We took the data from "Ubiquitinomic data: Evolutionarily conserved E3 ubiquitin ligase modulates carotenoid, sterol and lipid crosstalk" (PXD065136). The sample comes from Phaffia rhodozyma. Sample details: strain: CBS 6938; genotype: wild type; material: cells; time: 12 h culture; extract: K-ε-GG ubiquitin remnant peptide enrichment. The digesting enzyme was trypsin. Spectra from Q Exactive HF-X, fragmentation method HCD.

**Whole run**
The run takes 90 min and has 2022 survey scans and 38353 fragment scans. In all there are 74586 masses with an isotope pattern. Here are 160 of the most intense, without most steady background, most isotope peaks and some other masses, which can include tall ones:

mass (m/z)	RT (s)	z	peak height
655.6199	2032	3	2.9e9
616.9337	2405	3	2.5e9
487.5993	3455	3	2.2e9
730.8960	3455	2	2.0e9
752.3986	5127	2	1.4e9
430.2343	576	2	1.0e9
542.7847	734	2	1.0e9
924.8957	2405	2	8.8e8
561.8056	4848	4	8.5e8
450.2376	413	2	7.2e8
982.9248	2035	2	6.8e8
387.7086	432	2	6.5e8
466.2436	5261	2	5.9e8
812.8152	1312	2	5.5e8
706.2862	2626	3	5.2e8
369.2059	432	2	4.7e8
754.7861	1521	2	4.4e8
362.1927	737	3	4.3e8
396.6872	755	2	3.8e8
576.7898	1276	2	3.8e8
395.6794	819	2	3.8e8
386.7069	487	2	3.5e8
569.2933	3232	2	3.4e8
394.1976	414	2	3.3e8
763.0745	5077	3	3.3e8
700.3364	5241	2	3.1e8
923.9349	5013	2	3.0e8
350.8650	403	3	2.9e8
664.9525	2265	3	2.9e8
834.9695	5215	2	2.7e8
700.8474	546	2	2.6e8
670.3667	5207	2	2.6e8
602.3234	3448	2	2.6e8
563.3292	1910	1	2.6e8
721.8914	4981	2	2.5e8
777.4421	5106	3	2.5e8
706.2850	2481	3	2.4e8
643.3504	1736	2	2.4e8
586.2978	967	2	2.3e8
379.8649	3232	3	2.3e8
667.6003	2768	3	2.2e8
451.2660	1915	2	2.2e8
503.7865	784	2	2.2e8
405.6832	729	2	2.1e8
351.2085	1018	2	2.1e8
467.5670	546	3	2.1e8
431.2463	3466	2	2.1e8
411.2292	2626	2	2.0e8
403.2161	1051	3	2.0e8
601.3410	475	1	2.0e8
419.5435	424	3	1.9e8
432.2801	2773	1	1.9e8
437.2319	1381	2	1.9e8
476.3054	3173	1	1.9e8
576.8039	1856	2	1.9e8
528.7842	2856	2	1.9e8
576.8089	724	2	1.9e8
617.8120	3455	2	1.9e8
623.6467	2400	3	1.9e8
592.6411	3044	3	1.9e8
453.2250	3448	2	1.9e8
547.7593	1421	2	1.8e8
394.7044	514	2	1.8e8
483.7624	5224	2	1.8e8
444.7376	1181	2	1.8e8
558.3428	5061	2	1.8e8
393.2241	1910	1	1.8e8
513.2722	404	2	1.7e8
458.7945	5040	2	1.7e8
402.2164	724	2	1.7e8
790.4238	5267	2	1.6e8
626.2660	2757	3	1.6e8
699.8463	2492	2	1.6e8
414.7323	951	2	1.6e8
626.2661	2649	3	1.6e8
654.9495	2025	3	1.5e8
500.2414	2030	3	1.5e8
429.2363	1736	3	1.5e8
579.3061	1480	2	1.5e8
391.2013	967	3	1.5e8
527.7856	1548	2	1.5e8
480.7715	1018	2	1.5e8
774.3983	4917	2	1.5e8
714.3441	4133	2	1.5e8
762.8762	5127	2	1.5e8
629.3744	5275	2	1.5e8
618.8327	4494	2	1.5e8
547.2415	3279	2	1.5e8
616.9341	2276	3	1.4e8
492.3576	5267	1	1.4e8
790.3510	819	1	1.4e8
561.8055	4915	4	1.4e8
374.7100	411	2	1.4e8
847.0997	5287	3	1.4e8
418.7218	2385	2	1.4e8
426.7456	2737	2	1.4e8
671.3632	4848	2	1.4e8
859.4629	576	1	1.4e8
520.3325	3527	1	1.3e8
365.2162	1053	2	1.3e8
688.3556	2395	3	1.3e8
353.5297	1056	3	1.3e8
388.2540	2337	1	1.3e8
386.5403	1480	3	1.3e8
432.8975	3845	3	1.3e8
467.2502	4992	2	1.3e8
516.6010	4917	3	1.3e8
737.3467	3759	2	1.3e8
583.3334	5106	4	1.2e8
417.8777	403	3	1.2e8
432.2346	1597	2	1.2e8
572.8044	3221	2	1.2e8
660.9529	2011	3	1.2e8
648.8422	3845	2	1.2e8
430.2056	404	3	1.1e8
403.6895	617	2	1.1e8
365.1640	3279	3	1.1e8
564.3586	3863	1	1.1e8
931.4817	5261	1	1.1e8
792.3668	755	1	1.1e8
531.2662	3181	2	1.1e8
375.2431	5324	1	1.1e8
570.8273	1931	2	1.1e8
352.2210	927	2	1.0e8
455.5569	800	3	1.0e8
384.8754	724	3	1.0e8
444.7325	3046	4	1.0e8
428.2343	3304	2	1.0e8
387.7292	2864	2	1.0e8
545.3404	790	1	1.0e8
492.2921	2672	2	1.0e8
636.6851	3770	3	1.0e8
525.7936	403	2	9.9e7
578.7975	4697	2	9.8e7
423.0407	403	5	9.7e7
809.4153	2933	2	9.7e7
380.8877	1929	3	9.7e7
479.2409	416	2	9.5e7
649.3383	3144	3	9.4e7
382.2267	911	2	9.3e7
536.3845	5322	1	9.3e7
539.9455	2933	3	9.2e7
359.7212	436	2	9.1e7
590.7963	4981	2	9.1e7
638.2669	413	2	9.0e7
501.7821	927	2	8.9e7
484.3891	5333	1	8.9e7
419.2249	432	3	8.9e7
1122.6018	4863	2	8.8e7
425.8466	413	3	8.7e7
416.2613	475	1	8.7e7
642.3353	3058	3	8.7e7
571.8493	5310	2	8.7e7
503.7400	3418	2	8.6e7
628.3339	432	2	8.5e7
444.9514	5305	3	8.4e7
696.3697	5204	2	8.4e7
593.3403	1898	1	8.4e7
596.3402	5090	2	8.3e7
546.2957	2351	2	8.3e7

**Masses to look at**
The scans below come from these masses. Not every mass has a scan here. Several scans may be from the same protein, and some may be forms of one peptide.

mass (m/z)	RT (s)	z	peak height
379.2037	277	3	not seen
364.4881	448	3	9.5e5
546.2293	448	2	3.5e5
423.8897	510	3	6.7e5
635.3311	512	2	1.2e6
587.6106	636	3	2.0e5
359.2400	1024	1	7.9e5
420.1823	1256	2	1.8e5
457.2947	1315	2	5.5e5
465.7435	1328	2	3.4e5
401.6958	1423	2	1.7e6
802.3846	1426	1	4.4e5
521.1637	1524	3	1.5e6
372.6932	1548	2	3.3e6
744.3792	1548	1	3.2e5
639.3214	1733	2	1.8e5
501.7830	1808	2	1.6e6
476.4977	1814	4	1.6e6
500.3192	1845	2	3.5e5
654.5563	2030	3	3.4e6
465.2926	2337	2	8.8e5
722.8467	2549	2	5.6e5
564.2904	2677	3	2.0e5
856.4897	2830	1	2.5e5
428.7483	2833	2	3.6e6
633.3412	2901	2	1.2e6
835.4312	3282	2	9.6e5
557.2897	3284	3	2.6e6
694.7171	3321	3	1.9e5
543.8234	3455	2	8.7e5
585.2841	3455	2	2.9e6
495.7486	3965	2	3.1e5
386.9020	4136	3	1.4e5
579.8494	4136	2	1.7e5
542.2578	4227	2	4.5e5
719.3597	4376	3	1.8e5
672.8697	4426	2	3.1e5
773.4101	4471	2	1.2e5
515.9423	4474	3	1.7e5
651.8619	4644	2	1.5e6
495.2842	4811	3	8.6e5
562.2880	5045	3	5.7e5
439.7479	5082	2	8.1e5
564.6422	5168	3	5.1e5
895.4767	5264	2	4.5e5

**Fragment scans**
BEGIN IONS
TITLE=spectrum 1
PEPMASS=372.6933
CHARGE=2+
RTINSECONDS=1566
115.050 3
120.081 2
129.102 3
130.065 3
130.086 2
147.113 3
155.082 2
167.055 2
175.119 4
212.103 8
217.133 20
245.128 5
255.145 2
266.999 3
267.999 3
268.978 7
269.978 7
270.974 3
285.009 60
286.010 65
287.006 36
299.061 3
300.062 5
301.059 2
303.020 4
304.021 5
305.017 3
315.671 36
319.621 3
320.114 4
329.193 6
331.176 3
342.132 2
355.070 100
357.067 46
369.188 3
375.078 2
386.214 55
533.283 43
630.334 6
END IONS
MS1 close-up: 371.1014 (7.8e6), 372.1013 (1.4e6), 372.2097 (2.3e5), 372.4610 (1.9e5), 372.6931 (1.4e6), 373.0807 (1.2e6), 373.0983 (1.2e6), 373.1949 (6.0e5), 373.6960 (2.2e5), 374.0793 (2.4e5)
Assignments: 386.21 (y4) | 533.28 (y5) | 315.67 (y6²⁺) | 212.10 (b3) | 329.19 (y3) | 630.33 (y6) | 175.12 (y1) | 115.05 (b2) | 369.19 (y4-NH3) | 255.15 (y2-NH3) | 120.08 (immonium F)
Putative peptide: GGPFGGPR
Chance of being right: 99%
Protein: Alternative splicing factor SRp55/B52/SRp75 (RRM superfamily) (A0A0F7SQE2, Phaffia rhodozyma)

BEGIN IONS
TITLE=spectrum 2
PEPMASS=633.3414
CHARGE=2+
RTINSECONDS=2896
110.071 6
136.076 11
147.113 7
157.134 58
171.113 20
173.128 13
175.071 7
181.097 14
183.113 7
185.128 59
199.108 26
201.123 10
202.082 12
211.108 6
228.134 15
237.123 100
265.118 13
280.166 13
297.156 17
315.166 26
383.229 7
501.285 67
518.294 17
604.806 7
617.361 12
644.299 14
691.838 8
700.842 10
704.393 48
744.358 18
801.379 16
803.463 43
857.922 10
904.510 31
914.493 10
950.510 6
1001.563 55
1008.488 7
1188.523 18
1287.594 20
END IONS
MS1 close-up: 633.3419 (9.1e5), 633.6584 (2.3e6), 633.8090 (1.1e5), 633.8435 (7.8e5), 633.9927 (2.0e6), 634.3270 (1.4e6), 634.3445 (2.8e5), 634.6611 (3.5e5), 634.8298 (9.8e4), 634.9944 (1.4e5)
Assignments: 237.12 (a2) | 501.29 (y10²⁺) | 1001.56 (y10) | 704.39 (y7) | 803.46 (y8) | 904.51 (y9) | 315.17 (internal-VSQ) | 199.11 (internal-PT) | 171.11 (internal-PT-CO) | 297.16 (internal-VSQ-H2O) | 518.29 (y5) | 181.10 (internal-PT-H2O) | 173.13 (internal-TV-CO) | 265.12 (b2) | 617.36 (y6) | 136.08 (immonium Y) | 201.12 (internal-TV) | 147.11 (y1) | 183.11 (internal-TV-H2O)
Putative peptide: TYPTVSVSQGVK
Chance of being right: 99%
Protein: Actin-related protein-Arp5p (A0A0F7SHS5, Phaffia rhodozyma)

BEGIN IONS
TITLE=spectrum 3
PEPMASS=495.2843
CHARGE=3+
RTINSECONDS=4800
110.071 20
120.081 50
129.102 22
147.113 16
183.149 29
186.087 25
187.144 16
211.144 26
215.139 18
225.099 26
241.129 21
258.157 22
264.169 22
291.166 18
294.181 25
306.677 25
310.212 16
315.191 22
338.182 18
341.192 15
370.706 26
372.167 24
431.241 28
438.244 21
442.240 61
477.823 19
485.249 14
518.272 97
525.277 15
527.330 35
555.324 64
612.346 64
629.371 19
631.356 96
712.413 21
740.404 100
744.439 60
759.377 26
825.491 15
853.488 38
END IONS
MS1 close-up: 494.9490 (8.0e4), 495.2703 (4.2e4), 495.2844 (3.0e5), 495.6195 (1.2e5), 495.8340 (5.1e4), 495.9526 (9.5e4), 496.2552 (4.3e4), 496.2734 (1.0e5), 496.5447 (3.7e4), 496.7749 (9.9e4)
Assignments: 740.40 (b7) | 518.27 (y4) | 631.36 (y5) | 555.32 (b5) | 612.35 (b6) | 442.24 (b4) | 744.44 (y6) | 120.08 (immonium F) | 853.49 (b8) | 527.33 (a5) | 431.24 (y3) | 370.71 (b7²⁺) | 225.10 (internal-SH) | 294.18 (y2) | 306.68 (b6²⁺) | 186.09 (internal-GQ) | 372.17 (internal-SHF) | 258.16 (b2) | 129.10 (y1-H2O) | 712.41 (a7) | 241.13 (b2-NH3) | 110.07 (immonium H) | 338.18 (b3-NH3) | 147.11 (y1) | 341.19 (internal-RPS) | 825.49 (a8) | 485.25 (internal-ISHF)
Putative peptide: TRPSIGQLISHFK
Chance of being right: 99%
Protein: Transcription initiation factor IIF subunit alpha (A0A0F7SHP8, Phaffia rhodozyma)

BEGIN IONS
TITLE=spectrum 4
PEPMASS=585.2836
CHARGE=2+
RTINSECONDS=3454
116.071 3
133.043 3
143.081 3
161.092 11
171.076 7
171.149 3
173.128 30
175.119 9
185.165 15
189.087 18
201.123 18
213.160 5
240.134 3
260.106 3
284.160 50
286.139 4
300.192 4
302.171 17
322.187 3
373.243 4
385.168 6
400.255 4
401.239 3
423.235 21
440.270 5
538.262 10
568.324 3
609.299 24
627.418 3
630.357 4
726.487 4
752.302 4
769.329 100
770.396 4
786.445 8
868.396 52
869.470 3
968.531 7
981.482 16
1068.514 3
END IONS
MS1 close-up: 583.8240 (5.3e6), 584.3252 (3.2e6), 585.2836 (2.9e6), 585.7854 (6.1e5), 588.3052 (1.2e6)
Assignments: 769.33 (y6) | 868.40 (y7) | 284.16 (b3-H2O) | 173.13 (internal-SL-CO) | 609.30 (y5) | 423.24 (y3) | 189.09 (b2) | 201.12 (internal-SL) | 302.17 (b3) | 981.48 (y8) | 185.17 (internal-LV-CO) | 161.09 (a2) | 538.26 (y4) | 175.12 (y1) | 171.08 (b2-H2O) | 385.17 (y6²⁺) | 213.16 (internal-LV) | 752.30 (y6-NH3) | 373.24 (a4) | 300.19 (internal-SLV) | 260.11 (internal-VC(cam)) | 1068.51 (y9) | 401.24 (b4) | 133.04 (immonium C(cam)) | 322.19 (y2)
Putative peptide: TSLVC(cam)ADTFR
Chance of being right: 99%
Protein: signal-recognition-particle GTPase (A0A0F7SS59, Phaffia rhodozyma)

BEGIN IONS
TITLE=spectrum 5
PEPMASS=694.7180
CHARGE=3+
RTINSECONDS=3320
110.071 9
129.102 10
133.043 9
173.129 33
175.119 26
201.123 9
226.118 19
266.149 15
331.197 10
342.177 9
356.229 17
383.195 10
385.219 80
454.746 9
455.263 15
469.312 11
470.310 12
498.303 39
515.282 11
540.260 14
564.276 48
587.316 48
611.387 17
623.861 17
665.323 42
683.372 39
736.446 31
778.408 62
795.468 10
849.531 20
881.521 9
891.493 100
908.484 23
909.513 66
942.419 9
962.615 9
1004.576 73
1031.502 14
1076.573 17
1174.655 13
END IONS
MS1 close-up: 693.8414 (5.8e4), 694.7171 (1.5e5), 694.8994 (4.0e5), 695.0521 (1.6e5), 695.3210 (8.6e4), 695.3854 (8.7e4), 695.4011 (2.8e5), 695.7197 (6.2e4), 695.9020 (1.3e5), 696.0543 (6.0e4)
Assignments: 385.22 (internal-EVR) | 909.51 (b8) | 587.32 (y12²⁺) | 683.37 (y7) | 908.48 (y9) | 1076.57 (y11) | 455.26 (b8²⁺) | 266.15 (internal-PPA) | 1174.66 (b11) | 515.28 (y5) | 795.47 (b7) | 129.10 (y1-H2O) | 331.20 (y3) | 881.52 (a8) | 454.75 (y9²⁺)
Putative peptide: SEVRPLLNPPAPQPAPSPSK
Chance of being right: 90%
Protein: signal-recognition-particle GTPase (A0A0F7SS59, Phaffia rhodozyma)

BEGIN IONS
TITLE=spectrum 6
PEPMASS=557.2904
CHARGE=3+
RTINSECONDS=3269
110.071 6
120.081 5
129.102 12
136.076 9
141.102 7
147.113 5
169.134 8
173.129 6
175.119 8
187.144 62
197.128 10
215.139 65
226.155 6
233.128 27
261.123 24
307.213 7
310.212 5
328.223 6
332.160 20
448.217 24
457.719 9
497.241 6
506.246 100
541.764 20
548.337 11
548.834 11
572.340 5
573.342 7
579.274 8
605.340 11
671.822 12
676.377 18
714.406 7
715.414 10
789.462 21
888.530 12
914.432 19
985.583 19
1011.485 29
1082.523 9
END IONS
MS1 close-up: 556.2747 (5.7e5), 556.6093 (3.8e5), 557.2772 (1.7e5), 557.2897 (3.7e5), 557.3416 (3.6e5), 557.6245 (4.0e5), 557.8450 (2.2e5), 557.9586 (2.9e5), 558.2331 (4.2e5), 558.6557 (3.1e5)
Assignments: 506.25 (y9²⁺) | 215.14 (b2) | 187.14 (a2) | 1011.49 (y9) | 233.13 (internal-PY-CO) | 261.12 (internal-PY) | 448.22 (y12³⁺) | 541.76 (y10²⁺) | 332.16 (internal-PYA) | 914.43 (y8) | 671.82 (y12²⁺) | 197.13 (b2-H2O) | 136.08 (immonium Y) | 457.72 (y8²⁺) | 1082.52 (y10) | 175.12 (y1) | 579.27 (y5) | 110.07 (immonium H) | 497.24 (y9-H2O²⁺) | 328.22 (b3) | 310.21 (b3-H2O)
Putative peptide: TLLPYAPPTHSTSER
Chance of being right: 99%
Protein: RNA-binding protein (RRM superfamily) (A0A0F7SJ55, Phaffia rhodozyma)
Probably mixed in: KPVIAFVPSR/2 at m/z 557.34, with 226.16 (b2) | 605.34 (y5) | 676.38 (y6) | 789.46 (y7) | 888.53 (y8) | 985.58 (y9)

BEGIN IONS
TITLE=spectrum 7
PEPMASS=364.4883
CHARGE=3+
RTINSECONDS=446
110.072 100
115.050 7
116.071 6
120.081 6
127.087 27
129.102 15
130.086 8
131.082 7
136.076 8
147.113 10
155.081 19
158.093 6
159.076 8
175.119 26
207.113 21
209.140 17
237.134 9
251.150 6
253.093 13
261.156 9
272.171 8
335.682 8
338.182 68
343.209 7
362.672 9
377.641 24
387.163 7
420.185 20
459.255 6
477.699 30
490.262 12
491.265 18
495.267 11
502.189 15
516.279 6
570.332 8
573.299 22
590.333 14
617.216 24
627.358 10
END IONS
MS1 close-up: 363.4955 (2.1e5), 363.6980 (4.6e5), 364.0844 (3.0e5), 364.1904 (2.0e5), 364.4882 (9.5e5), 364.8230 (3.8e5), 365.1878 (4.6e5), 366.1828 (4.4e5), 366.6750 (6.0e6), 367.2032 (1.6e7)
Assignments: 110.07 (immonium H) | 338.18 (y2) | 477.70 (y7²⁺) | 175.12 (y1) | 377.64 (b6²⁺) | 420.19 (y6²⁺) | 502.19 (internal-DDRD) | 253.09 (b2) | 362.67 (y5²⁺) | 136.08 (immonium Y) | 387.16 (internal-DDR) | 158.09 (y1-NH3)
Putative peptide: HDDRDDYR
Chance of being right: 99%
Protein: Alternative splicing factor SRp55/B52/SRp75 (RRM superfamily) (A0A0F7SQE2, Phaffia rhodozyma)

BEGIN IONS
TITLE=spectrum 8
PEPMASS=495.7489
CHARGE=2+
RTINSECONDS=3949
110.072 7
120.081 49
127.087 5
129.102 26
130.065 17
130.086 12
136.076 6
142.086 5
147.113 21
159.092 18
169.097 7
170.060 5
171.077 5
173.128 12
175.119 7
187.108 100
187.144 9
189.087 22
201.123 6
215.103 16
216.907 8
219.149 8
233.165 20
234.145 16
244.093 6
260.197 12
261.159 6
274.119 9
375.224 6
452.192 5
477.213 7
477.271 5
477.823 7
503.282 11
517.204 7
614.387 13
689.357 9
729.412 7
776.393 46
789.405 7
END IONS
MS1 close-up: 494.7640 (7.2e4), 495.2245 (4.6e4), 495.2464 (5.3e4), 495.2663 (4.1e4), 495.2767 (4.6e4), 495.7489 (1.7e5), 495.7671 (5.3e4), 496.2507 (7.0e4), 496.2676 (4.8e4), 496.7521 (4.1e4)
Assignments: 187.11 (a2) | 776.39 (y6) | 129.10 (y1-H2O) | 147.11 (y1) | 159.09 (immonium W) | 215.10 (b2) | 260.20 (y2) | 130.09 (y1-NH3) | 503.28 (y4) | 274.12 (internal-SW) | 689.36 (y5) | 517.20 (internal-SWQD) | 375.22 (y3) | 244.09 (internal-QD)
Putative peptide: DVSWQDLK
Chance of being right: 99%
Protein: Alternative splicing factor SRp55/B52/SRp75 (RRM superfamily) (A0A0F7SQE2, Phaffia rhodozyma)

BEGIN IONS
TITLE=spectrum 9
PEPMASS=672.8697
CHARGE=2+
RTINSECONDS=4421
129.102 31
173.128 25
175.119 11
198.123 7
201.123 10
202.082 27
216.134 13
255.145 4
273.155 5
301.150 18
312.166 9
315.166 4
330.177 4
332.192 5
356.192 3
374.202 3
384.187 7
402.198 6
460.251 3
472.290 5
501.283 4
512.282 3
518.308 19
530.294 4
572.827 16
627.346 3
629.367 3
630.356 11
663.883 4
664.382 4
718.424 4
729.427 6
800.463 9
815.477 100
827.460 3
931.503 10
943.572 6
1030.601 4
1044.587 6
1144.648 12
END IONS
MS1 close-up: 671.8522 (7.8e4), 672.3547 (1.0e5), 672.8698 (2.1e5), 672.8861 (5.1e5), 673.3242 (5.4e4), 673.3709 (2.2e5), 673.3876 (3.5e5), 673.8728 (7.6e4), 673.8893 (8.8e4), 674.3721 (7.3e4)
Assignments: 129.10 (y1-H2O) | 202.08 (b2) | 301.15 (b3) | 630.36 (y7) | 931.50 (y10) | 800.46 (y9) | 1044.59 (y11) | 729.43 (y8) | 273.16 (a3) | 332.19 (y4) | 315.17 (y4-NH3) | 356.19 (internal-GIQG) | 460.25 (y5)
Putative peptide: SNVLMAVGIQGAGK
Chance of being right: 99%
Protein: signal-recognition-particle GTPase (A0A0F7SS59, Phaffia rhodozyma)

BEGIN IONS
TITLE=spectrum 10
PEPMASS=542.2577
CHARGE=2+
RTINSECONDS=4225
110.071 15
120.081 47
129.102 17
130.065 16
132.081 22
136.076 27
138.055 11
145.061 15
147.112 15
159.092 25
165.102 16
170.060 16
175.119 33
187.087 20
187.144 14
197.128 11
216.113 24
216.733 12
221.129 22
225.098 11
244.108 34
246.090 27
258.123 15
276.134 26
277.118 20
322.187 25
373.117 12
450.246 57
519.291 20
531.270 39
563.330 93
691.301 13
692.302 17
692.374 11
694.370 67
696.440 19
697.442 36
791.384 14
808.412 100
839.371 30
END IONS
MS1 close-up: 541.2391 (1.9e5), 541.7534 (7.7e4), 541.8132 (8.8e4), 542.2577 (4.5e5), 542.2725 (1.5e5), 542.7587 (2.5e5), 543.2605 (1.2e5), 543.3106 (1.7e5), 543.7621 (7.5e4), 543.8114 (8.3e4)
Assignments: 808.41 (y6) | 563.33 (y4) | 694.37 (y5) | 450.25 (y3) | 120.08 (immonium F) | 175.12 (y1) | 246.09 (internal-MN) | 276.13 (internal-QF) | 322.19 (y2) | 145.06 (b2) | 791.38 (y6-NH3) | 373.12 (b4-NH3)
Putative peptide: SGMNMIQFR
Chance of being right: 99%
Protein: DNA replication licensing factor MCM5 (A0A0F7SJH2, Phaffia rhodozyma)

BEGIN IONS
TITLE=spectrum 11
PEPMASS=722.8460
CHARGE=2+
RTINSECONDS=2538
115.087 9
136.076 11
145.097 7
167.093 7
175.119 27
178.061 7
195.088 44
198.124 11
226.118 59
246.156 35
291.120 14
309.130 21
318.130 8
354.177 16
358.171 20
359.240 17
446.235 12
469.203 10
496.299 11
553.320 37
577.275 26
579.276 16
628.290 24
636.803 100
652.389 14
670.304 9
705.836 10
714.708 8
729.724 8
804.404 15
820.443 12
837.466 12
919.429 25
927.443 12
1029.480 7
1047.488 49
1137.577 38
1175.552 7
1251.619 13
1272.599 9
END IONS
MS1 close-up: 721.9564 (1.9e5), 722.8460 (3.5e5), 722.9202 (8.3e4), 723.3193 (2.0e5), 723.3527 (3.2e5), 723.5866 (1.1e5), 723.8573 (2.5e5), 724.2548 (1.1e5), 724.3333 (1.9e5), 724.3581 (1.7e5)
Assignments: 636.80 (y11²⁺) | 226.12 (internal-PQ) | 1047.49 (y9) | 246.16 (y2) | 175.12 (y1) | 577.28 (y5) | 919.43 (y8) | 628.29 (y11-NH3²⁺) | 358.17 (y3-NH3) | 579.28 (y10-H2O²⁺) | 354.18 (internal-PQQ) | 804.40 (y7) | 446.24 (y4) | 198.12 (internal-PQ-CO) | 469.20 (internal-PQQD) | 1272.60 (y11) | 145.10 (a2) | 1029.48 (y9-H2O) | 1175.55 (y10)
Putative peptide: TAPQQDNIMAEAR
Chance of being right: 99%
Protein: mRNA splicing protein CDC5 (Myb superfamily) (A0A0F7STF4, Phaffia rhodozyma)
Probably mixed in: GHNPISGISSEGYK/2 at m/z 723.35, with 195.09 (b2) | 309.13 (b3) | 670.30 (y6) | 927.44 (y9) | 1137.58 (y11) | 1251.62 (y12)

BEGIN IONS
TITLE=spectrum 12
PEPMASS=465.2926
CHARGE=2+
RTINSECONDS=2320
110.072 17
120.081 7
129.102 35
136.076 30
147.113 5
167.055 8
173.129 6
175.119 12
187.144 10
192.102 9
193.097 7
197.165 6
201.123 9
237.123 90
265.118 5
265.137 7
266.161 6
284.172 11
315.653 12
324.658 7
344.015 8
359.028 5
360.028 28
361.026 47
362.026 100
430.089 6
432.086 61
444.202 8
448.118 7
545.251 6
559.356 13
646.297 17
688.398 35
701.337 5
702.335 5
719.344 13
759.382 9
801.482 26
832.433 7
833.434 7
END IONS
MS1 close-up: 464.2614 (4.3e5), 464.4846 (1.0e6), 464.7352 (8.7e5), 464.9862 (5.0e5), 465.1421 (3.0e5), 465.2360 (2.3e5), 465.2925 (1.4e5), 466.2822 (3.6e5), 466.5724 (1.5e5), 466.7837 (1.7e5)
Assignments: 688.40 (y6) | 801.48 (y7) | 559.36 (y5) | 175.12 (y1)
Putative peptide: KLEGLTIR
Chance of being right: 90%
Protein: Alternative splicing factor SRp55/B52/SRp75 (RRM superfamily) (A0A0F7SQE2, Phaffia rhodozyma)
Probably mixed in: TYPPHTNTALLTTC(cam)HK/4 at m/z 464.48, with 147.11 (y1) | 265.12 (b2) | 284.17 (y2) | 444.20 (y3) | 545.25 (y4) | 646.30 (y5) | 759.38 (y6)

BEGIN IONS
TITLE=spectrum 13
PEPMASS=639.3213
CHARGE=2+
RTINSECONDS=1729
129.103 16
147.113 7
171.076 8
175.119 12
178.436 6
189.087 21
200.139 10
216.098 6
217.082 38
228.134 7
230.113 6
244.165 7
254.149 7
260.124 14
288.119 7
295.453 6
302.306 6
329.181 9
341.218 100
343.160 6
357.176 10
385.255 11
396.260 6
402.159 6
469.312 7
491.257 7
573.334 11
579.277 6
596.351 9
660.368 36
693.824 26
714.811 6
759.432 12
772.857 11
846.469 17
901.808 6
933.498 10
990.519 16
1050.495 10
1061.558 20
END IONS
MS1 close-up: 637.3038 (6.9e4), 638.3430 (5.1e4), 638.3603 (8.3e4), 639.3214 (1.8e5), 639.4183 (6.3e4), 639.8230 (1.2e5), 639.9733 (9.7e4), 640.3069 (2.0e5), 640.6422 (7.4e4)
Assignments: 217.08 (b2) | 660.37 (y6) | 189.09 (a2) | 1061.56 (y11) | 846.47 (y8) | 990.52 (y10) | 260.12 (a3) | 175.12 (y1) | 759.43 (y7) | 385.26 (y3) | 573.33 (y5) | 933.50 (y9) | 288.12 (b3) | 216.10 (internal-AGS)
Putative peptide: SEAGSSVSSTPLR
Chance of being right: 99%
Protein: mRNA splicing protein CDC5 (Myb superfamily) (A0A0F7STF4, Phaffia rhodozyma)

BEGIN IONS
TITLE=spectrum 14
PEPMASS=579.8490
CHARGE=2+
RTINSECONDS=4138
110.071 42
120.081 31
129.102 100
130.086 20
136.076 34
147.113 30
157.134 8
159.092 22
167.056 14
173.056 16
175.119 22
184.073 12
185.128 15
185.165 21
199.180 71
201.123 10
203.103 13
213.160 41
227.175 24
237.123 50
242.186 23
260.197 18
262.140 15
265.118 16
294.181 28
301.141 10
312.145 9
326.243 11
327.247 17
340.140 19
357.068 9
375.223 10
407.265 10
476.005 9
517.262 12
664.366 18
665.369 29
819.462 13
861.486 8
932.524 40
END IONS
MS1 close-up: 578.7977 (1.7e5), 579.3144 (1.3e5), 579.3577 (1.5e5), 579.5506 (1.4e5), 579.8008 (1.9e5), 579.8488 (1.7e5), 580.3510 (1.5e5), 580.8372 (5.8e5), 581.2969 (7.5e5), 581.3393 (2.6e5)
Assignments: 129.10 (y1-H2O) | 199.18 (a2) | 932.52 (y7) | 147.11 (y1) | 227.18 (b2) | 242.19 (y2-H2O) | 130.09 (y1-NH3) | 260.20 (y2) | 375.22 (y3) | 861.49 (y6)
Putative peptide: LIAK(gg)LMDLK
Chance of being right: 99%
Protein: Ras protein (A0A0F7SFF9, Phaffia rhodozyma)

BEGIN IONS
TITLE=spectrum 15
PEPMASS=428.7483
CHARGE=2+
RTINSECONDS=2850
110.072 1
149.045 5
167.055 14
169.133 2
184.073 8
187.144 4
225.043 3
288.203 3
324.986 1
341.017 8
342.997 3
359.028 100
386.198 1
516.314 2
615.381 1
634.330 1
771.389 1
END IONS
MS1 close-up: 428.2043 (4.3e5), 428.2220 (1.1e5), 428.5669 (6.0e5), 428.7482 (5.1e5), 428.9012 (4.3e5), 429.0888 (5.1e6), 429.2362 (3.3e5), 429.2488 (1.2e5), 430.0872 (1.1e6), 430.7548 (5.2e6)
Assignments: 288.20 (y2) | 516.31 (y4) | 386.20 (y3-NH3) | 615.38 (y5)
Putative peptide: SGPVIDIR
Chance of being right: 90%
Protein: Alternative splicing factor SRp55/B52/SRp75 (RRM superfamily) (A0A0F7SQE2, Phaffia rhodozyma)

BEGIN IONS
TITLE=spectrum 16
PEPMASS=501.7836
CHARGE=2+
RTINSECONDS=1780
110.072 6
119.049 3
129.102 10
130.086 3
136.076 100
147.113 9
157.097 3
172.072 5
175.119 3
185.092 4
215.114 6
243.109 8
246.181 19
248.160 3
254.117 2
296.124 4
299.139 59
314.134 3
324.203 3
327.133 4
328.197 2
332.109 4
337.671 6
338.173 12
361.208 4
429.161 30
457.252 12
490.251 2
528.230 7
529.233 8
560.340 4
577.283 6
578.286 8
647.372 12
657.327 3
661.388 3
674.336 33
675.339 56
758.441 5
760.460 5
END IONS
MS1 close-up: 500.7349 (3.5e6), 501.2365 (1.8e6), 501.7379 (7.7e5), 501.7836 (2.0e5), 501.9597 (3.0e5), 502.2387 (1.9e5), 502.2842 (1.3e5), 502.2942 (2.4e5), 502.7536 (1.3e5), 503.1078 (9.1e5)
Assignments: 647.37 (y7) | 129.10 (y1-H2O) | 147.11 (y1) | 243.11 (b4) | 215.11 (a4) | 172.07 (b3) | 760.46 (y8) | 560.34 (y6) | 130.09 (y1-NH3) | 248.16 (y2)
Putative peptide: GGGAISAVAATK
Chance of being right: 90%
Protein: signal-recognition-particle GTPase (A0A0F7SS59, Phaffia rhodozyma)
Probably mixed in: YYPSEDVK/2 at m/z 500.73, with 246.18 (y2) | 327.13 (b2) | 361.21 (y3) | 490.25 (y4) | 577.28 (y5) | 674.34 (y6)

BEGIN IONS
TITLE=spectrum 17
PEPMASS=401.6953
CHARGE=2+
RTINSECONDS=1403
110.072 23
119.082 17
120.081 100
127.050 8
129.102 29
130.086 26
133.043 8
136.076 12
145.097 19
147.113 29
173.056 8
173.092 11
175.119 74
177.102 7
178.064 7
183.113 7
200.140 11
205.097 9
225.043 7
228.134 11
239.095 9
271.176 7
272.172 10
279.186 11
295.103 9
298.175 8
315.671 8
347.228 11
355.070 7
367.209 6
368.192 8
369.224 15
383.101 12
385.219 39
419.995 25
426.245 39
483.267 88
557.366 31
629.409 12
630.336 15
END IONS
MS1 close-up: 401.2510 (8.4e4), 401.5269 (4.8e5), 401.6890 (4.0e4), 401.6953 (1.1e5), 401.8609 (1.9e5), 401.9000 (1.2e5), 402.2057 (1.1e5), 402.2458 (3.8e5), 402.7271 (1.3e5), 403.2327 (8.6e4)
Assignments: 120.08 (immonium F) | 483.27 (y5) | 175.12 (y1) | 426.25 (y4) | 369.22 (y3) | 630.34 (y6) | 272.17 (y2) | 205.10 (internal-FG) | 173.06 (b2) | 315.67 (y6²⁺) | 177.10 (internal-FG-CO)
Putative peptide: GDFGGPPR
Chance of being right: 99%
Protein: Alternative splicing factor SRp55/B52/SRp75 (RRM superfamily) (A0A0F7SQE2, Phaffia rhodozyma)

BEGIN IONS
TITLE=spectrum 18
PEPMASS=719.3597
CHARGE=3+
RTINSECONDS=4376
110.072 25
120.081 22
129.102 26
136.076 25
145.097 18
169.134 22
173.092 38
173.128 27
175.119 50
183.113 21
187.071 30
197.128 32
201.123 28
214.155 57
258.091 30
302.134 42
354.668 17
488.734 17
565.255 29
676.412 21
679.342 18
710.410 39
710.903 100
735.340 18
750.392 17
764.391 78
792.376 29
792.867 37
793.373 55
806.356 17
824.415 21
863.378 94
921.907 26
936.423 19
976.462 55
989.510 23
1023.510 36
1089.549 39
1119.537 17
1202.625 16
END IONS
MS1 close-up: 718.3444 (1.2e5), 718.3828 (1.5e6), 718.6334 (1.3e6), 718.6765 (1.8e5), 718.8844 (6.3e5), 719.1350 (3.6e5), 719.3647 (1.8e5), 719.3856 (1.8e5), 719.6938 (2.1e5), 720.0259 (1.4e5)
Assignments: 863.38 (y6) | 764.39 (y12²⁺) | 214.16 (a2) | 976.46 (y7) | 175.12 (y1) | 1089.55 (y8) | 936.42 (b9-H2O) | 806.36 (y5) | 488.73 (y7²⁺) | 1202.63 (y9)
Putative peptide: QIGENSPPMILIGNK(gg)C(cam)DR
Chance of being right: 90%
Protein: Ras protein (A0A0F7SFF9, Phaffia rhodozyma)

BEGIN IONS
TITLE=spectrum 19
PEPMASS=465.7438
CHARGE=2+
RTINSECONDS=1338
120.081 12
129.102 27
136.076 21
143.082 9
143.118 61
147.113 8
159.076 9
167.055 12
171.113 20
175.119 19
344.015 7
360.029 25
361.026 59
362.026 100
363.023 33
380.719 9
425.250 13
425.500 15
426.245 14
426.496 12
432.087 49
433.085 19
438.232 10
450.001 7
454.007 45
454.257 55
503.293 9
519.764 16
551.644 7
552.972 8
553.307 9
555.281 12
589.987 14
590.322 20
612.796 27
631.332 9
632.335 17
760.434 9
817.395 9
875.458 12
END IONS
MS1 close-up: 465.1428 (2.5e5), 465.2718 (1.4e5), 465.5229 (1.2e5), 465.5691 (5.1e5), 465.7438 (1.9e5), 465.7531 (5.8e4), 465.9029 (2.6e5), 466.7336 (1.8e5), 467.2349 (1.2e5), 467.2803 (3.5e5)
Assignments: 143.12 (a2) | 171.11 (b2) | 175.12 (y1) | 120.08 (immonium F) | 631.33 (y5) | 817.40 (y7)
Putative peptide: LGEFAHTR
Chance of being right: 98%
Protein: Small ribosomal subunit protein uS19m (A0A0F7SW23, Phaffia rhodozyma)
Probably mixed in: GLDAYDKEEAKR/3 at m/z 465.57, with 503.29 (y4) | 632.34 (y5) | 760.43 (y6) | 875.46 (y7)

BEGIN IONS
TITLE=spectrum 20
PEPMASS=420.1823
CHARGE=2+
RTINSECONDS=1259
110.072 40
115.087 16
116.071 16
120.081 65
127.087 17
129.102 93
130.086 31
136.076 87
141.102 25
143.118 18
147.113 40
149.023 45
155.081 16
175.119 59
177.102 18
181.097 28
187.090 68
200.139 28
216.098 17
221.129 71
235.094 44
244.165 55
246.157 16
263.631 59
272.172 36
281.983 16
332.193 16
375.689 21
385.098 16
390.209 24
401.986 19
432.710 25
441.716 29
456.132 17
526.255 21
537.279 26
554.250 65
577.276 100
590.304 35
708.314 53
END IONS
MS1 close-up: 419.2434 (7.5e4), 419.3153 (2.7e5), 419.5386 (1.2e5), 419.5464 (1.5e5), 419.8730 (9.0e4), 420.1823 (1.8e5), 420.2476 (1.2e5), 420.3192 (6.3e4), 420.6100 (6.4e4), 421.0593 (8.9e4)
Assignments: 577.28 (y7) | 129.10 (y1-H2O) | 708.31 (y8) | 235.09 (a2) | 147.11 (y1) | 130.09 (y1-NH3) | 200.14 (y2-H2O) | 332.19 (y4)
Putative peptide: MMGGMGGAK
Chance of being right: 99%
Protein: signal-recognition-particle GTPase (A0A0F7SS59, Phaffia rhodozyma)

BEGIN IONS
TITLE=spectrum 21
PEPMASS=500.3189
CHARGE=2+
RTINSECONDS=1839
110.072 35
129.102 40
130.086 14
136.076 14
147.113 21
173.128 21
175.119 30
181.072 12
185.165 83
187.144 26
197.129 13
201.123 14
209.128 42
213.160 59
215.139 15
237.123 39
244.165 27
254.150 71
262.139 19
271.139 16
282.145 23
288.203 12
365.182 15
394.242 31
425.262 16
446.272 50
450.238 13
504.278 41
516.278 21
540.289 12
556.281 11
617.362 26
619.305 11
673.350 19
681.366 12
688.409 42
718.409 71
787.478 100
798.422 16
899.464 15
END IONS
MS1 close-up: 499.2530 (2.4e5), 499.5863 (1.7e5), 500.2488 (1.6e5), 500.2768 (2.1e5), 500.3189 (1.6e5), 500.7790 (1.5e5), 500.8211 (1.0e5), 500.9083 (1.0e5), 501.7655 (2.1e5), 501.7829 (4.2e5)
Assignments: 787.48 (y6) | 185.17 (a2) | 213.16 (b2) | 446.27 (y4) | 688.41 (y5) | 394.24 (y6²⁺) | 175.12 (y1)
Putative peptide: VIVK(gg)GLTR
Chance of being right: 75%
Protein: Alternative splicing factor SRp55/B52/SRp75 (RRM superfamily) (A0A0F7SQE2, Phaffia rhodozyma), if the peptide is right

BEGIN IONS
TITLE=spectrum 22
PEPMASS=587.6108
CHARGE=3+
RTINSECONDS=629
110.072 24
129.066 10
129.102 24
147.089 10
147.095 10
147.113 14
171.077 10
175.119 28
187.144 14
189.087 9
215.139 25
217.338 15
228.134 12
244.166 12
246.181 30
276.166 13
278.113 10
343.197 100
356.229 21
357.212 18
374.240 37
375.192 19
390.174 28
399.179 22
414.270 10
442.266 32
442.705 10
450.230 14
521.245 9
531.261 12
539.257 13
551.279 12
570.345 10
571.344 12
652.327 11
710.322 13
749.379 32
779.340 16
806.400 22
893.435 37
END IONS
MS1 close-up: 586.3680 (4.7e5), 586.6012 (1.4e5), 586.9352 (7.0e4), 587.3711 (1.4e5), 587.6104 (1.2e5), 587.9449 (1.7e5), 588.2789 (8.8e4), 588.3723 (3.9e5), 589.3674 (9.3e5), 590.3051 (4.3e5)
Assignments: 893.44 (y9) | 749.38 (y7) | 390.17 (b8-H2O²⁺) | 175.12 (y1) | 110.07 (immonium H) | 399.18 (b8²⁺) | 806.40 (y8) | 375.19 (y7²⁺) | 779.34 (b8-H2O) | 450.23 (y4) | 710.32 (b7) | 539.26 (b5) | 551.28 (y5) | 652.33 (y6) | 521.25 (b5-H2O)
Putative peptide: HNSTVGNSASGPTTTSSR
Chance of being right: 99%
Protein: Transcription initiation factor IIF subunit alpha (A0A0F7SHP8, Phaffia rhodozyma)

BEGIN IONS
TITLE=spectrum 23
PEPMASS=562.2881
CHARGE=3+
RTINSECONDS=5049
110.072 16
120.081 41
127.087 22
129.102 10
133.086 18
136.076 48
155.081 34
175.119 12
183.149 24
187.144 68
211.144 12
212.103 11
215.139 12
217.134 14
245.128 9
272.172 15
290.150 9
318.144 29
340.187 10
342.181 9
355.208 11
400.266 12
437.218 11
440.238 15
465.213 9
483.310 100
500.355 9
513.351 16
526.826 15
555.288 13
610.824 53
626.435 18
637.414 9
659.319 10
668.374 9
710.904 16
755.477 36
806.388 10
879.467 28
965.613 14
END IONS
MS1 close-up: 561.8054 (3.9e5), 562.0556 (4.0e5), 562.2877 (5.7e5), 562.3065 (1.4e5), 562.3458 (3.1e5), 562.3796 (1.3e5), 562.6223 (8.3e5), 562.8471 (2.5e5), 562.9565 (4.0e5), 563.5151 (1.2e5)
Assignments: 610.82 (y11²⁺) | 136.08 (immonium Y) | 120.08 (immonium F) | 155.08 (b2) | 318.14 (b3) | 879.47 (y8) | 127.09 (a2) | 110.07 (immonium H) | 440.24 (y8²⁺) | 217.13 (internal-FP-CO) | 555.29 (y5) | 212.10 (internal-PN) | 355.21 (y3) | 437.22 (a4) | 806.39 (b7) | 659.32 (b6) | 129.10 (y1-H2O) | 342.18 (internal-FPP) | 245.13 (internal-FP) | 668.37 (y6) | 290.15 (a3) | 465.21 (b4)
Putative peptide: GPYFPPFPNLAEHAK
Chance of being right: 99%
Protein: Small ribosomal subunit protein uS19m (A0A0F7SW23, Phaffia rhodozyma)

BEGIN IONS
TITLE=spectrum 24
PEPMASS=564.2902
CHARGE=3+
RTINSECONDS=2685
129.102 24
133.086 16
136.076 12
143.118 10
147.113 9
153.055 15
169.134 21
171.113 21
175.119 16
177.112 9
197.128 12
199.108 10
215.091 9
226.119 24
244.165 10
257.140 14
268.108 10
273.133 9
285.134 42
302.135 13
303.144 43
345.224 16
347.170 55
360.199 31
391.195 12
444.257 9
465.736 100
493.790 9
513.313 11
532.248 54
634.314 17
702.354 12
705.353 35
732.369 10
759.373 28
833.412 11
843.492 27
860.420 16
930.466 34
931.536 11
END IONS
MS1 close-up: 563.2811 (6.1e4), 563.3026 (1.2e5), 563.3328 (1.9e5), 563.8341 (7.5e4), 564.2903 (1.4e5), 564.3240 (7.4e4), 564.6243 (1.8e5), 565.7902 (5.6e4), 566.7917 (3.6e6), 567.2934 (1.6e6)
Assignments: 532.25 (y6) | 360.20 (y4) | 759.37 (y9) | 175.12 (y1) | 860.42 (y10) | 257.14 (b4-NH3²⁺) | 702.35 (y8) | 732.37 (b6)
Putative peptide: STK(gg)VMAVTGGIGDGGAR
Chance of being right: 90%
Protein: DNA replication licensing factor MCM5 (A0A0F7SJH2, Phaffia rhodozyma)

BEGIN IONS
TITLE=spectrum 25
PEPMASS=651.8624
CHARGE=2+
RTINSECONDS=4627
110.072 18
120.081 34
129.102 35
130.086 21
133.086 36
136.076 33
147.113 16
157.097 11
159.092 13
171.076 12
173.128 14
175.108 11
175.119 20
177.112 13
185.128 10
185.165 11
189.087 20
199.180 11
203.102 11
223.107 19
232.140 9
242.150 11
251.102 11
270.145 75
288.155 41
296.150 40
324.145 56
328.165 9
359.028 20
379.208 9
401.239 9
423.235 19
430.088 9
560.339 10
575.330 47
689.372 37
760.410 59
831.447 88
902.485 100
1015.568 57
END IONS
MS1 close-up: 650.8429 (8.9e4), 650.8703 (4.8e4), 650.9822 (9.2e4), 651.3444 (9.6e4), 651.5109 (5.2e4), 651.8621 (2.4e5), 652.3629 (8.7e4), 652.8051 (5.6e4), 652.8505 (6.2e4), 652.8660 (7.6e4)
Assignments: 902.49 (y9) | 831.45 (y8) | 270.15 (b3-H2O) | 760.41 (y7) | 1015.57 (y10) | 575.33 (y5) | 288.16 (b3) | 689.37 (y6) | 120.08 (immonium F) | 175.12 (y1) | 189.09 (b2) | 171.08 (b2-H2O) | 185.13 (internal-LA) | 401.24 (b4) | 379.21 (y3) | 232.14 (y2)
Putative peptide: TSVLAAANPVFGR
Chance of being right: 99%
Protein: DNA replication licensing factor MCM5 (A0A0F7SJH2, Phaffia rhodozyma)

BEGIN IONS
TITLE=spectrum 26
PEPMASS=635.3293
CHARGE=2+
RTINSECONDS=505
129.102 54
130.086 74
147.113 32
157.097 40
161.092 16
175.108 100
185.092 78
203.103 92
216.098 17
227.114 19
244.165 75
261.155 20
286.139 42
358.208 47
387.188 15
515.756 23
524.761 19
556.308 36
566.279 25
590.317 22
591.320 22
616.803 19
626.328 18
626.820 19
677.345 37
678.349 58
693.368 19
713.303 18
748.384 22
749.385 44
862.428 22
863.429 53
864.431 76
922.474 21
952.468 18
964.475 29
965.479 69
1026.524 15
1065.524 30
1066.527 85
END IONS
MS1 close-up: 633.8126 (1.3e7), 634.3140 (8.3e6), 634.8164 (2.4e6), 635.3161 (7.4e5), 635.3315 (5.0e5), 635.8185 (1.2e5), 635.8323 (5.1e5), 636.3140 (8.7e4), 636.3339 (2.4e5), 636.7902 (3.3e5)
Assignments: 130.09 (y1-NH3) | 129.10 (y1-H2O) | 147.11 (y1) | 922.47 (b10) | 261.16 (y2) | 227.11 (b2-NH3) | 626.82 (parent-NH3²⁺) | 626.33 (b6) | 1026.52 (y11)
Putative peptide: SRPTPSGPAASNK
Chance of being right: 90%
Protein: RNA-binding protein (RRM superfamily) (A0A0F7SJ55, Phaffia rhodozyma)
Probably mixed in: TTTTNASGTSTPK/2 at m/z 633.81, with 203.10 (b2) | 244.17 (y2) | 590.32 (y6) | 677.35 (y7) | 748.38 (y8) | 862.43 (y9)

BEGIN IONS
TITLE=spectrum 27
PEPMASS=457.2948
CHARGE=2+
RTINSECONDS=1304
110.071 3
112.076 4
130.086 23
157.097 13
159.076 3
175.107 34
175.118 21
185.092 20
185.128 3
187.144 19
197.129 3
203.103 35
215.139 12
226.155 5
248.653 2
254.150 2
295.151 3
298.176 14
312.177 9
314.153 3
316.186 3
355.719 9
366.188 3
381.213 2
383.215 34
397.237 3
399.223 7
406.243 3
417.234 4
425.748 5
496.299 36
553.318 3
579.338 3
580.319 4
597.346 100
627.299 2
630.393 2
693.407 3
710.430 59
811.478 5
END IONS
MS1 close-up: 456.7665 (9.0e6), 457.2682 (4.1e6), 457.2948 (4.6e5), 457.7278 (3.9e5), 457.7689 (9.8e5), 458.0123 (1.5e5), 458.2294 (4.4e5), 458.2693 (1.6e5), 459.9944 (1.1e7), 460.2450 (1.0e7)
Assignments: 130.09 (y1-NH3) | 185.13 (b2) | 630.39 (y4)
Putative peptide: LAVLQK(gg)K
Chance of being right: 80%
Could also be: LAVLQKK(gg) (5%)
Protein: mRNA splicing protein CDC5 (Myb superfamily) (A0A0F7STF4, Phaffia rhodozyma)
Probably mixed in: TTITIAHR/2 at m/z 456.77, with 175.12 (y1) | 203.10 (b2) | 312.18 (y2) | 316.19 (b3) | 383.22 (y3) | 417.23 (b4) | 496.30 (y4) | 597.35 (y5) | 710.43 (y6) | 811.48 (y7)

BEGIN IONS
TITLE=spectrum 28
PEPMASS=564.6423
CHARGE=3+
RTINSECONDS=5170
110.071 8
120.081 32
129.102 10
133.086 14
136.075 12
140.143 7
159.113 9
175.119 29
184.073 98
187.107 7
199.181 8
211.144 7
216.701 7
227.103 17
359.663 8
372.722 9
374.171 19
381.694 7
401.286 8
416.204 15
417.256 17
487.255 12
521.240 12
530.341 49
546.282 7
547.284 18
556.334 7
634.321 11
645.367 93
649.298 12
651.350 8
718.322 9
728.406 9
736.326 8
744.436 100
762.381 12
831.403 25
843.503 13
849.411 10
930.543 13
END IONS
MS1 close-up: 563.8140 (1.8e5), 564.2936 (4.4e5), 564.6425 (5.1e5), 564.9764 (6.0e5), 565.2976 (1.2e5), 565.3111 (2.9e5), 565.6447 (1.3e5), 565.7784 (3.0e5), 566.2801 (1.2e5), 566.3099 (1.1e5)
Assignments: 744.44 (y5) | 645.37 (y4) | 530.34 (y3) | 120.08 (immonium F) | 175.12 (y1) | 831.40 (b7-H2O) | 374.17 (internal-PEF) | 227.10 (internal-PE) | 417.26 (y2) | 930.54 (y7) | 843.50 (y6) | 649.30 (internal-PEFFQ) | 487.26 (b4) | 521.24 (internal-PEFF) | 762.38 (b6) | 634.32 (b5) | 849.41 (b7) | 372.72 (y5²⁺) | 159.11 (internal-SV-CO) | 736.33 (internal-PEFFQS) | 211.14 (b2) | 187.11 (internal-SV)
Putative peptide: IPEFFQSVVDLK(gg)R
Chance of being right: 99%
Protein: Ras protein (A0A0F7SFF9, Phaffia rhodozyma)

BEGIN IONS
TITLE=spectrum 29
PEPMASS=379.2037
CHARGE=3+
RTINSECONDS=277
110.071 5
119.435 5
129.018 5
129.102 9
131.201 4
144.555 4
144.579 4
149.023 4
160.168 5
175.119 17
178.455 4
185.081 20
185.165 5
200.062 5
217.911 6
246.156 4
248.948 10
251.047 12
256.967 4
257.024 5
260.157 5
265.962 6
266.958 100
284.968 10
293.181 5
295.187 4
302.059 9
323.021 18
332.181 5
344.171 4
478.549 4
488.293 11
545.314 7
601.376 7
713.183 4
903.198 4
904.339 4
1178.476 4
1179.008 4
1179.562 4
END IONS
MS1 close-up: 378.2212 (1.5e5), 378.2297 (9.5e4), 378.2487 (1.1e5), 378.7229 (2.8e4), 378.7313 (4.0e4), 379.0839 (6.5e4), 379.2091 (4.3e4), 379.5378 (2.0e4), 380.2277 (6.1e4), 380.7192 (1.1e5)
Assignments: nothing assigned
Putative peptide: unassigned

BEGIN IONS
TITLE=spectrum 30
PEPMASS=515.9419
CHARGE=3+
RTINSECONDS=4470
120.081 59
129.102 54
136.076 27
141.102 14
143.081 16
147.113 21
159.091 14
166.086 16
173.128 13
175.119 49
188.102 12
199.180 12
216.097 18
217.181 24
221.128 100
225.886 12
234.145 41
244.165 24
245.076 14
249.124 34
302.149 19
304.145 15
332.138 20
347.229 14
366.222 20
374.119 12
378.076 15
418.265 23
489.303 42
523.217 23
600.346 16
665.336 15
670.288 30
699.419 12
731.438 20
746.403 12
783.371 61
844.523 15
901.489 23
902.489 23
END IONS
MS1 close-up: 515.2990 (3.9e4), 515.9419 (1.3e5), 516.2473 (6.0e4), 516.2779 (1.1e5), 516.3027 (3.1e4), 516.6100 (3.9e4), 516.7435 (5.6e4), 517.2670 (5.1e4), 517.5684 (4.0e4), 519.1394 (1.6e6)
Assignments: 129.10 (y1-H2O) | 489.30 (y5) | 234.15 (y2) | 418.27 (y4) | 147.11 (y1) | 731.44 (y6) | 366.22 (y6²⁺) | 216.10 (b2) | 844.52 (y7) | 347.23 (y3) | 188.10 (a2) | 374.12 (internal-EDE)
Putative peptide: NTEDEILK(gg)AAISK
Chance of being right: 99%
Protein: mRNA splicing protein CDC5 (Myb superfamily) (A0A0F7STF4, Phaffia rhodozyma)

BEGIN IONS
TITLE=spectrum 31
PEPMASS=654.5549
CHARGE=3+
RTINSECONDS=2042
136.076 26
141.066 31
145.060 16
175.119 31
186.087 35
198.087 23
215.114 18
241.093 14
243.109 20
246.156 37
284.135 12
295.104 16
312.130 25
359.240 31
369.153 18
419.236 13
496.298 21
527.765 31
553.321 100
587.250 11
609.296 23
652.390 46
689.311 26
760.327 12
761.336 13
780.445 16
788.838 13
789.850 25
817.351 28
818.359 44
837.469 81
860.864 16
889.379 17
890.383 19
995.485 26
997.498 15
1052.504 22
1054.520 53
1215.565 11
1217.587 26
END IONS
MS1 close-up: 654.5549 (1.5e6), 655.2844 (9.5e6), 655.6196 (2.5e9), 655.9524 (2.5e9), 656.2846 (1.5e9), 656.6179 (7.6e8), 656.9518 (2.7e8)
Assignments: nothing assigned
Putative peptide: unassigned

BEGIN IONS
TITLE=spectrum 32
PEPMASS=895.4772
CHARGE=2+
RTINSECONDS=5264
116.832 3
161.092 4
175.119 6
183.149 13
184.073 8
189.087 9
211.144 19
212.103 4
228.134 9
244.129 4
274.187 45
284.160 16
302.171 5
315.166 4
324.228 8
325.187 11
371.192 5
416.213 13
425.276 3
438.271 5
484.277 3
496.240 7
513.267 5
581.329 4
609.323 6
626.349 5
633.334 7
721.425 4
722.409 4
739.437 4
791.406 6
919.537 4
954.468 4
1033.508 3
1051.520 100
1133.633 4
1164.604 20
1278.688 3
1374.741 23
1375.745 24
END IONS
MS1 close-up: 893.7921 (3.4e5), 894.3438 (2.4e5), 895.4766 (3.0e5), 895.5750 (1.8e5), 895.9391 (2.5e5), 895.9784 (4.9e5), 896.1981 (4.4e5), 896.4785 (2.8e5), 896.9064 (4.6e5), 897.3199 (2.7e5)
Assignments: 1051.52 (y9) | 274.19 (y2) | 1375.75 (y12 13C) | 1374.74 (y12) | 1164.60 (y10) | 211.14 (internal-PI) | 284.16 (b3-H2O) | 183.15 (internal-PI-CO) | 416.21 (b4) | 325.19 (internal-LNP) | 189.09 (b2) | 228.13 (internal-LN) | 324.23 (internal-PIL) | 496.24 (b5-NH3) | 633.33 (y5) | 175.12 (y1) | 791.41 (y7) | 609.32 (b6-NH3) | 513.27 (b5) | 626.35 (b6) | 438.27 (internal-LNPI) | 302.17 (b3) | 161.09 (a2) | 315.17 (internal-SLN) | 739.44 (b7) | 721.43 (b7-H2O) | 722.41 (b7-NH3) | 954.47 (y8) | 212.10 (internal-NP) | 1033.51 (y9-H2O)
Putative peptide: TSLNPILPYGTPFDVR
Chance of being right: 99%
Protein: Actin-related protein-Arp5p (A0A0F7SHS5, Phaffia rhodozyma)

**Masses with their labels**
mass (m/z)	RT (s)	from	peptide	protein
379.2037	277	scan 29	unlabelled	-
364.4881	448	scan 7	HDDRDDYR	Alternative splicing factor SRp55/B52/SRp75 (RRM superfamily) (A0A0F7SQE2)
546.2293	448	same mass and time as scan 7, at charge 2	HDDRDDYR	Alternative splicing factor SRp55/B52/SRp75 (RRM superfamily) (A0A0F7SQE2)
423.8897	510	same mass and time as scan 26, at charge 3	SRPTPSGPAASNK	RNA-binding protein (RRM superfamily) (A0A0F7SJ55)
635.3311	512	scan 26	SRPTPSGPAASNK	RNA-binding protein (RRM superfamily) (A0A0F7SJ55)
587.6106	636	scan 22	HNSTVGNSASGPTTTSSR	Transcription initiation factor IIF subunit alpha (A0A0F7SHP8)
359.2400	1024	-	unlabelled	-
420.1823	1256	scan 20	MMGGMGGAK	signal-recognition-particle GTPase (A0A0F7SS59)
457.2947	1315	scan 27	LAVLQK(gg)K (site uncertain)	mRNA splicing protein CDC5 (Myb superfamily) (A0A0F7STF4)
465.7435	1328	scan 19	LGEFAHTR	Small ribosomal subunit protein uS19m (A0A0F7SW23)
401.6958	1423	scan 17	GDFGGPPR	Alternative splicing factor SRp55/B52/SRp75 (RRM superfamily) (A0A0F7SQE2)
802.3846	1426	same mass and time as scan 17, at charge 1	GDFGGPPR	Alternative splicing factor SRp55/B52/SRp75 (RRM superfamily) (A0A0F7SQE2)
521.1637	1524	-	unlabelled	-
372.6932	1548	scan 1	GGPFGGPR	Alternative splicing factor SRp55/B52/SRp75 (RRM superfamily) (A0A0F7SQE2)
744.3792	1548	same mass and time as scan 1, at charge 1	GGPFGGPR	Alternative splicing factor SRp55/B52/SRp75 (RRM superfamily) (A0A0F7SQE2)
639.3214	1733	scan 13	SEAGSSVSSTPLR	mRNA splicing protein CDC5 (Myb superfamily) (A0A0F7STF4)
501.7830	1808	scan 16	GGGAISAVAATK	signal-recognition-particle GTPase (A0A0F7SS59)
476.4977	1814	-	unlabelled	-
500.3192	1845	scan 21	VIVK(gg)GLTR (uncertain)	Alternative splicing factor SRp55/B52/SRp75 (RRM superfamily) (A0A0F7SQE2), if the peptide is right
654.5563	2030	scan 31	unlabelled	-
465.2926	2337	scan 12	KLEGLTIR	Alternative splicing factor SRp55/B52/SRp75 (RRM superfamily) (A0A0F7SQE2)
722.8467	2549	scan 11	TAPQQDNIMAEAR	mRNA splicing protein CDC5 (Myb superfamily) (A0A0F7STF4)
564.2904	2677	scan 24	STK(gg)VMAVTGGIGDGGAR	DNA replication licensing factor MCM5 (A0A0F7SJH2)
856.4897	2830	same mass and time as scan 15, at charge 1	SGPVIDIR	Alternative splicing factor SRp55/B52/SRp75 (RRM superfamily) (A0A0F7SQE2)
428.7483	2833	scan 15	SGPVIDIR	Alternative splicing factor SRp55/B52/SRp75 (RRM superfamily) (A0A0F7SQE2)
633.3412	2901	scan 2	TYPTVSVSQGVK	Actin-related protein-Arp5p (A0A0F7SHS5)
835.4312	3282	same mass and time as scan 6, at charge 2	TLLPYAPPTHSTSER	RNA-binding protein (RRM superfamily) (A0A0F7SJ55)
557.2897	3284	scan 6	TLLPYAPPTHSTSER	RNA-binding protein (RRM superfamily) (A0A0F7SJ55)
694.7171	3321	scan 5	SEVRPLLNPPAPQPAPSPSK	signal-recognition-particle GTPase (A0A0F7SS59)
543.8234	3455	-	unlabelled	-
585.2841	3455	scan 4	TSLVC(cam)ADTFR	signal-recognition-particle GTPase (A0A0F7SS59)
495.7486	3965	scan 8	DVSWQDLK	Alternative splicing factor SRp55/B52/SRp75 (RRM superfamily) (A0A0F7SQE2)
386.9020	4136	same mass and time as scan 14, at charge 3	LIAK(gg)LMDLK	Ras protein (A0A0F7SFF9)
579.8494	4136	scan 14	LIAK(gg)LMDLK	Ras protein (A0A0F7SFF9)
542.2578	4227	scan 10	SGMNMIQFR	DNA replication licensing factor MCM5 (A0A0F7SJH2)
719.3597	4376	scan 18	QIGENSPPMILIGNK(gg)C(cam)DR	Ras protein (A0A0F7SFF9)
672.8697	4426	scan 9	SNVLMAVGIQGAGK	signal-recognition-particle GTPase (A0A0F7SS59)
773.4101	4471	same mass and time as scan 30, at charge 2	NTEDEILK(gg)AAISK	mRNA splicing protein CDC5 (Myb superfamily) (A0A0F7STF4)
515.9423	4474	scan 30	NTEDEILK(gg)AAISK	mRNA splicing protein CDC5 (Myb superfamily) (A0A0F7STF4)
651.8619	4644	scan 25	TSVLAAANPVFGR	DNA replication licensing factor MCM5 (A0A0F7SJH2)
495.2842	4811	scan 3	TRPSIGQLISHFK	Transcription initiation factor IIF subunit alpha (A0A0F7SHP8)
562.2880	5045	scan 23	GPYFPPFPNLAEHAK	Small ribosomal subunit protein uS19m (A0A0F7SW23)
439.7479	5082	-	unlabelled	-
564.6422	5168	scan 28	IPEFFQSVVDLK(gg)R	Ras protein (A0A0F7SFF9)
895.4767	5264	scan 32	TSLNPILPYGTPFDVR	Actin-related protein-Arp5p (A0A0F7SHS5)

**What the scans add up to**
- Scans 1, 7, 8, 12, 15 and 17: 6 peptides of Alternative splicing factor SRp55/B52/SRp75 (RRM superfamily) (A0A0F7SQE2, Phaffia rhodozyma). These scans cover residues 27-34, 83-98, 116-123, 161-168 and 208-215 of its 344 residues. Scan 21 may belong here too.
- Scans 2 and 32: 2 peptides of Actin-related protein-Arp5p (A0A0F7SHS5, Phaffia rhodozyma). These scans cover residues 686-701 and 707-718 of its 776 residues.
- Scans 3 and 22: 2 peptides of Transcription initiation factor IIF subunit alpha (A0A0F7SHP8, Phaffia rhodozyma). These scans cover residues 582-599 and 708-720 of its 762 residues.
- Scans 4, 5, 9, 16 and 20: 5 peptides of signal-recognition-particle GTPase (A0A0F7SS59, Phaffia rhodozyma). These scans cover residues 58-77, 121-134, 152-161, 276-287 and 609-617 of its 617 residues.
- Scans 6 and 26: 2 peptides of RNA-binding protein (RRM superfamily) (A0A0F7SJ55, Phaffia rhodozyma). These scans cover residues 38-52 and 243-255 of its 357 residues.
- Scans 10, 24 and 25: 3 peptides of DNA replication licensing factor MCM5 (A0A0F7SJH2, Phaffia rhodozyma). These scans cover residues 158-166, 205-221 and 511-523 of its 762 residues.
- Scans 11, 13, 27 and 30: 4 peptides of mRNA splicing protein CDC5 (Myb superfamily) (A0A0F7STF4, Phaffia rhodozyma). These scans cover residues 13-25, 167-173, 345-357 and 420-432 of its 828 residues.
- Scans 14, 18 and 28: 3 peptides of Ras protein (A0A0F7SFF9, Phaffia rhodozyma). These scans cover residues 104-134 and 176-184 of its 203 residues.
- Scans 19 and 23: 2 peptides of Small ribosomal subunit protein uS19m (A0A0F7SW23, Phaffia rhodozyma). These scans cover residues 15-29 and 74-81 of its 94 residues.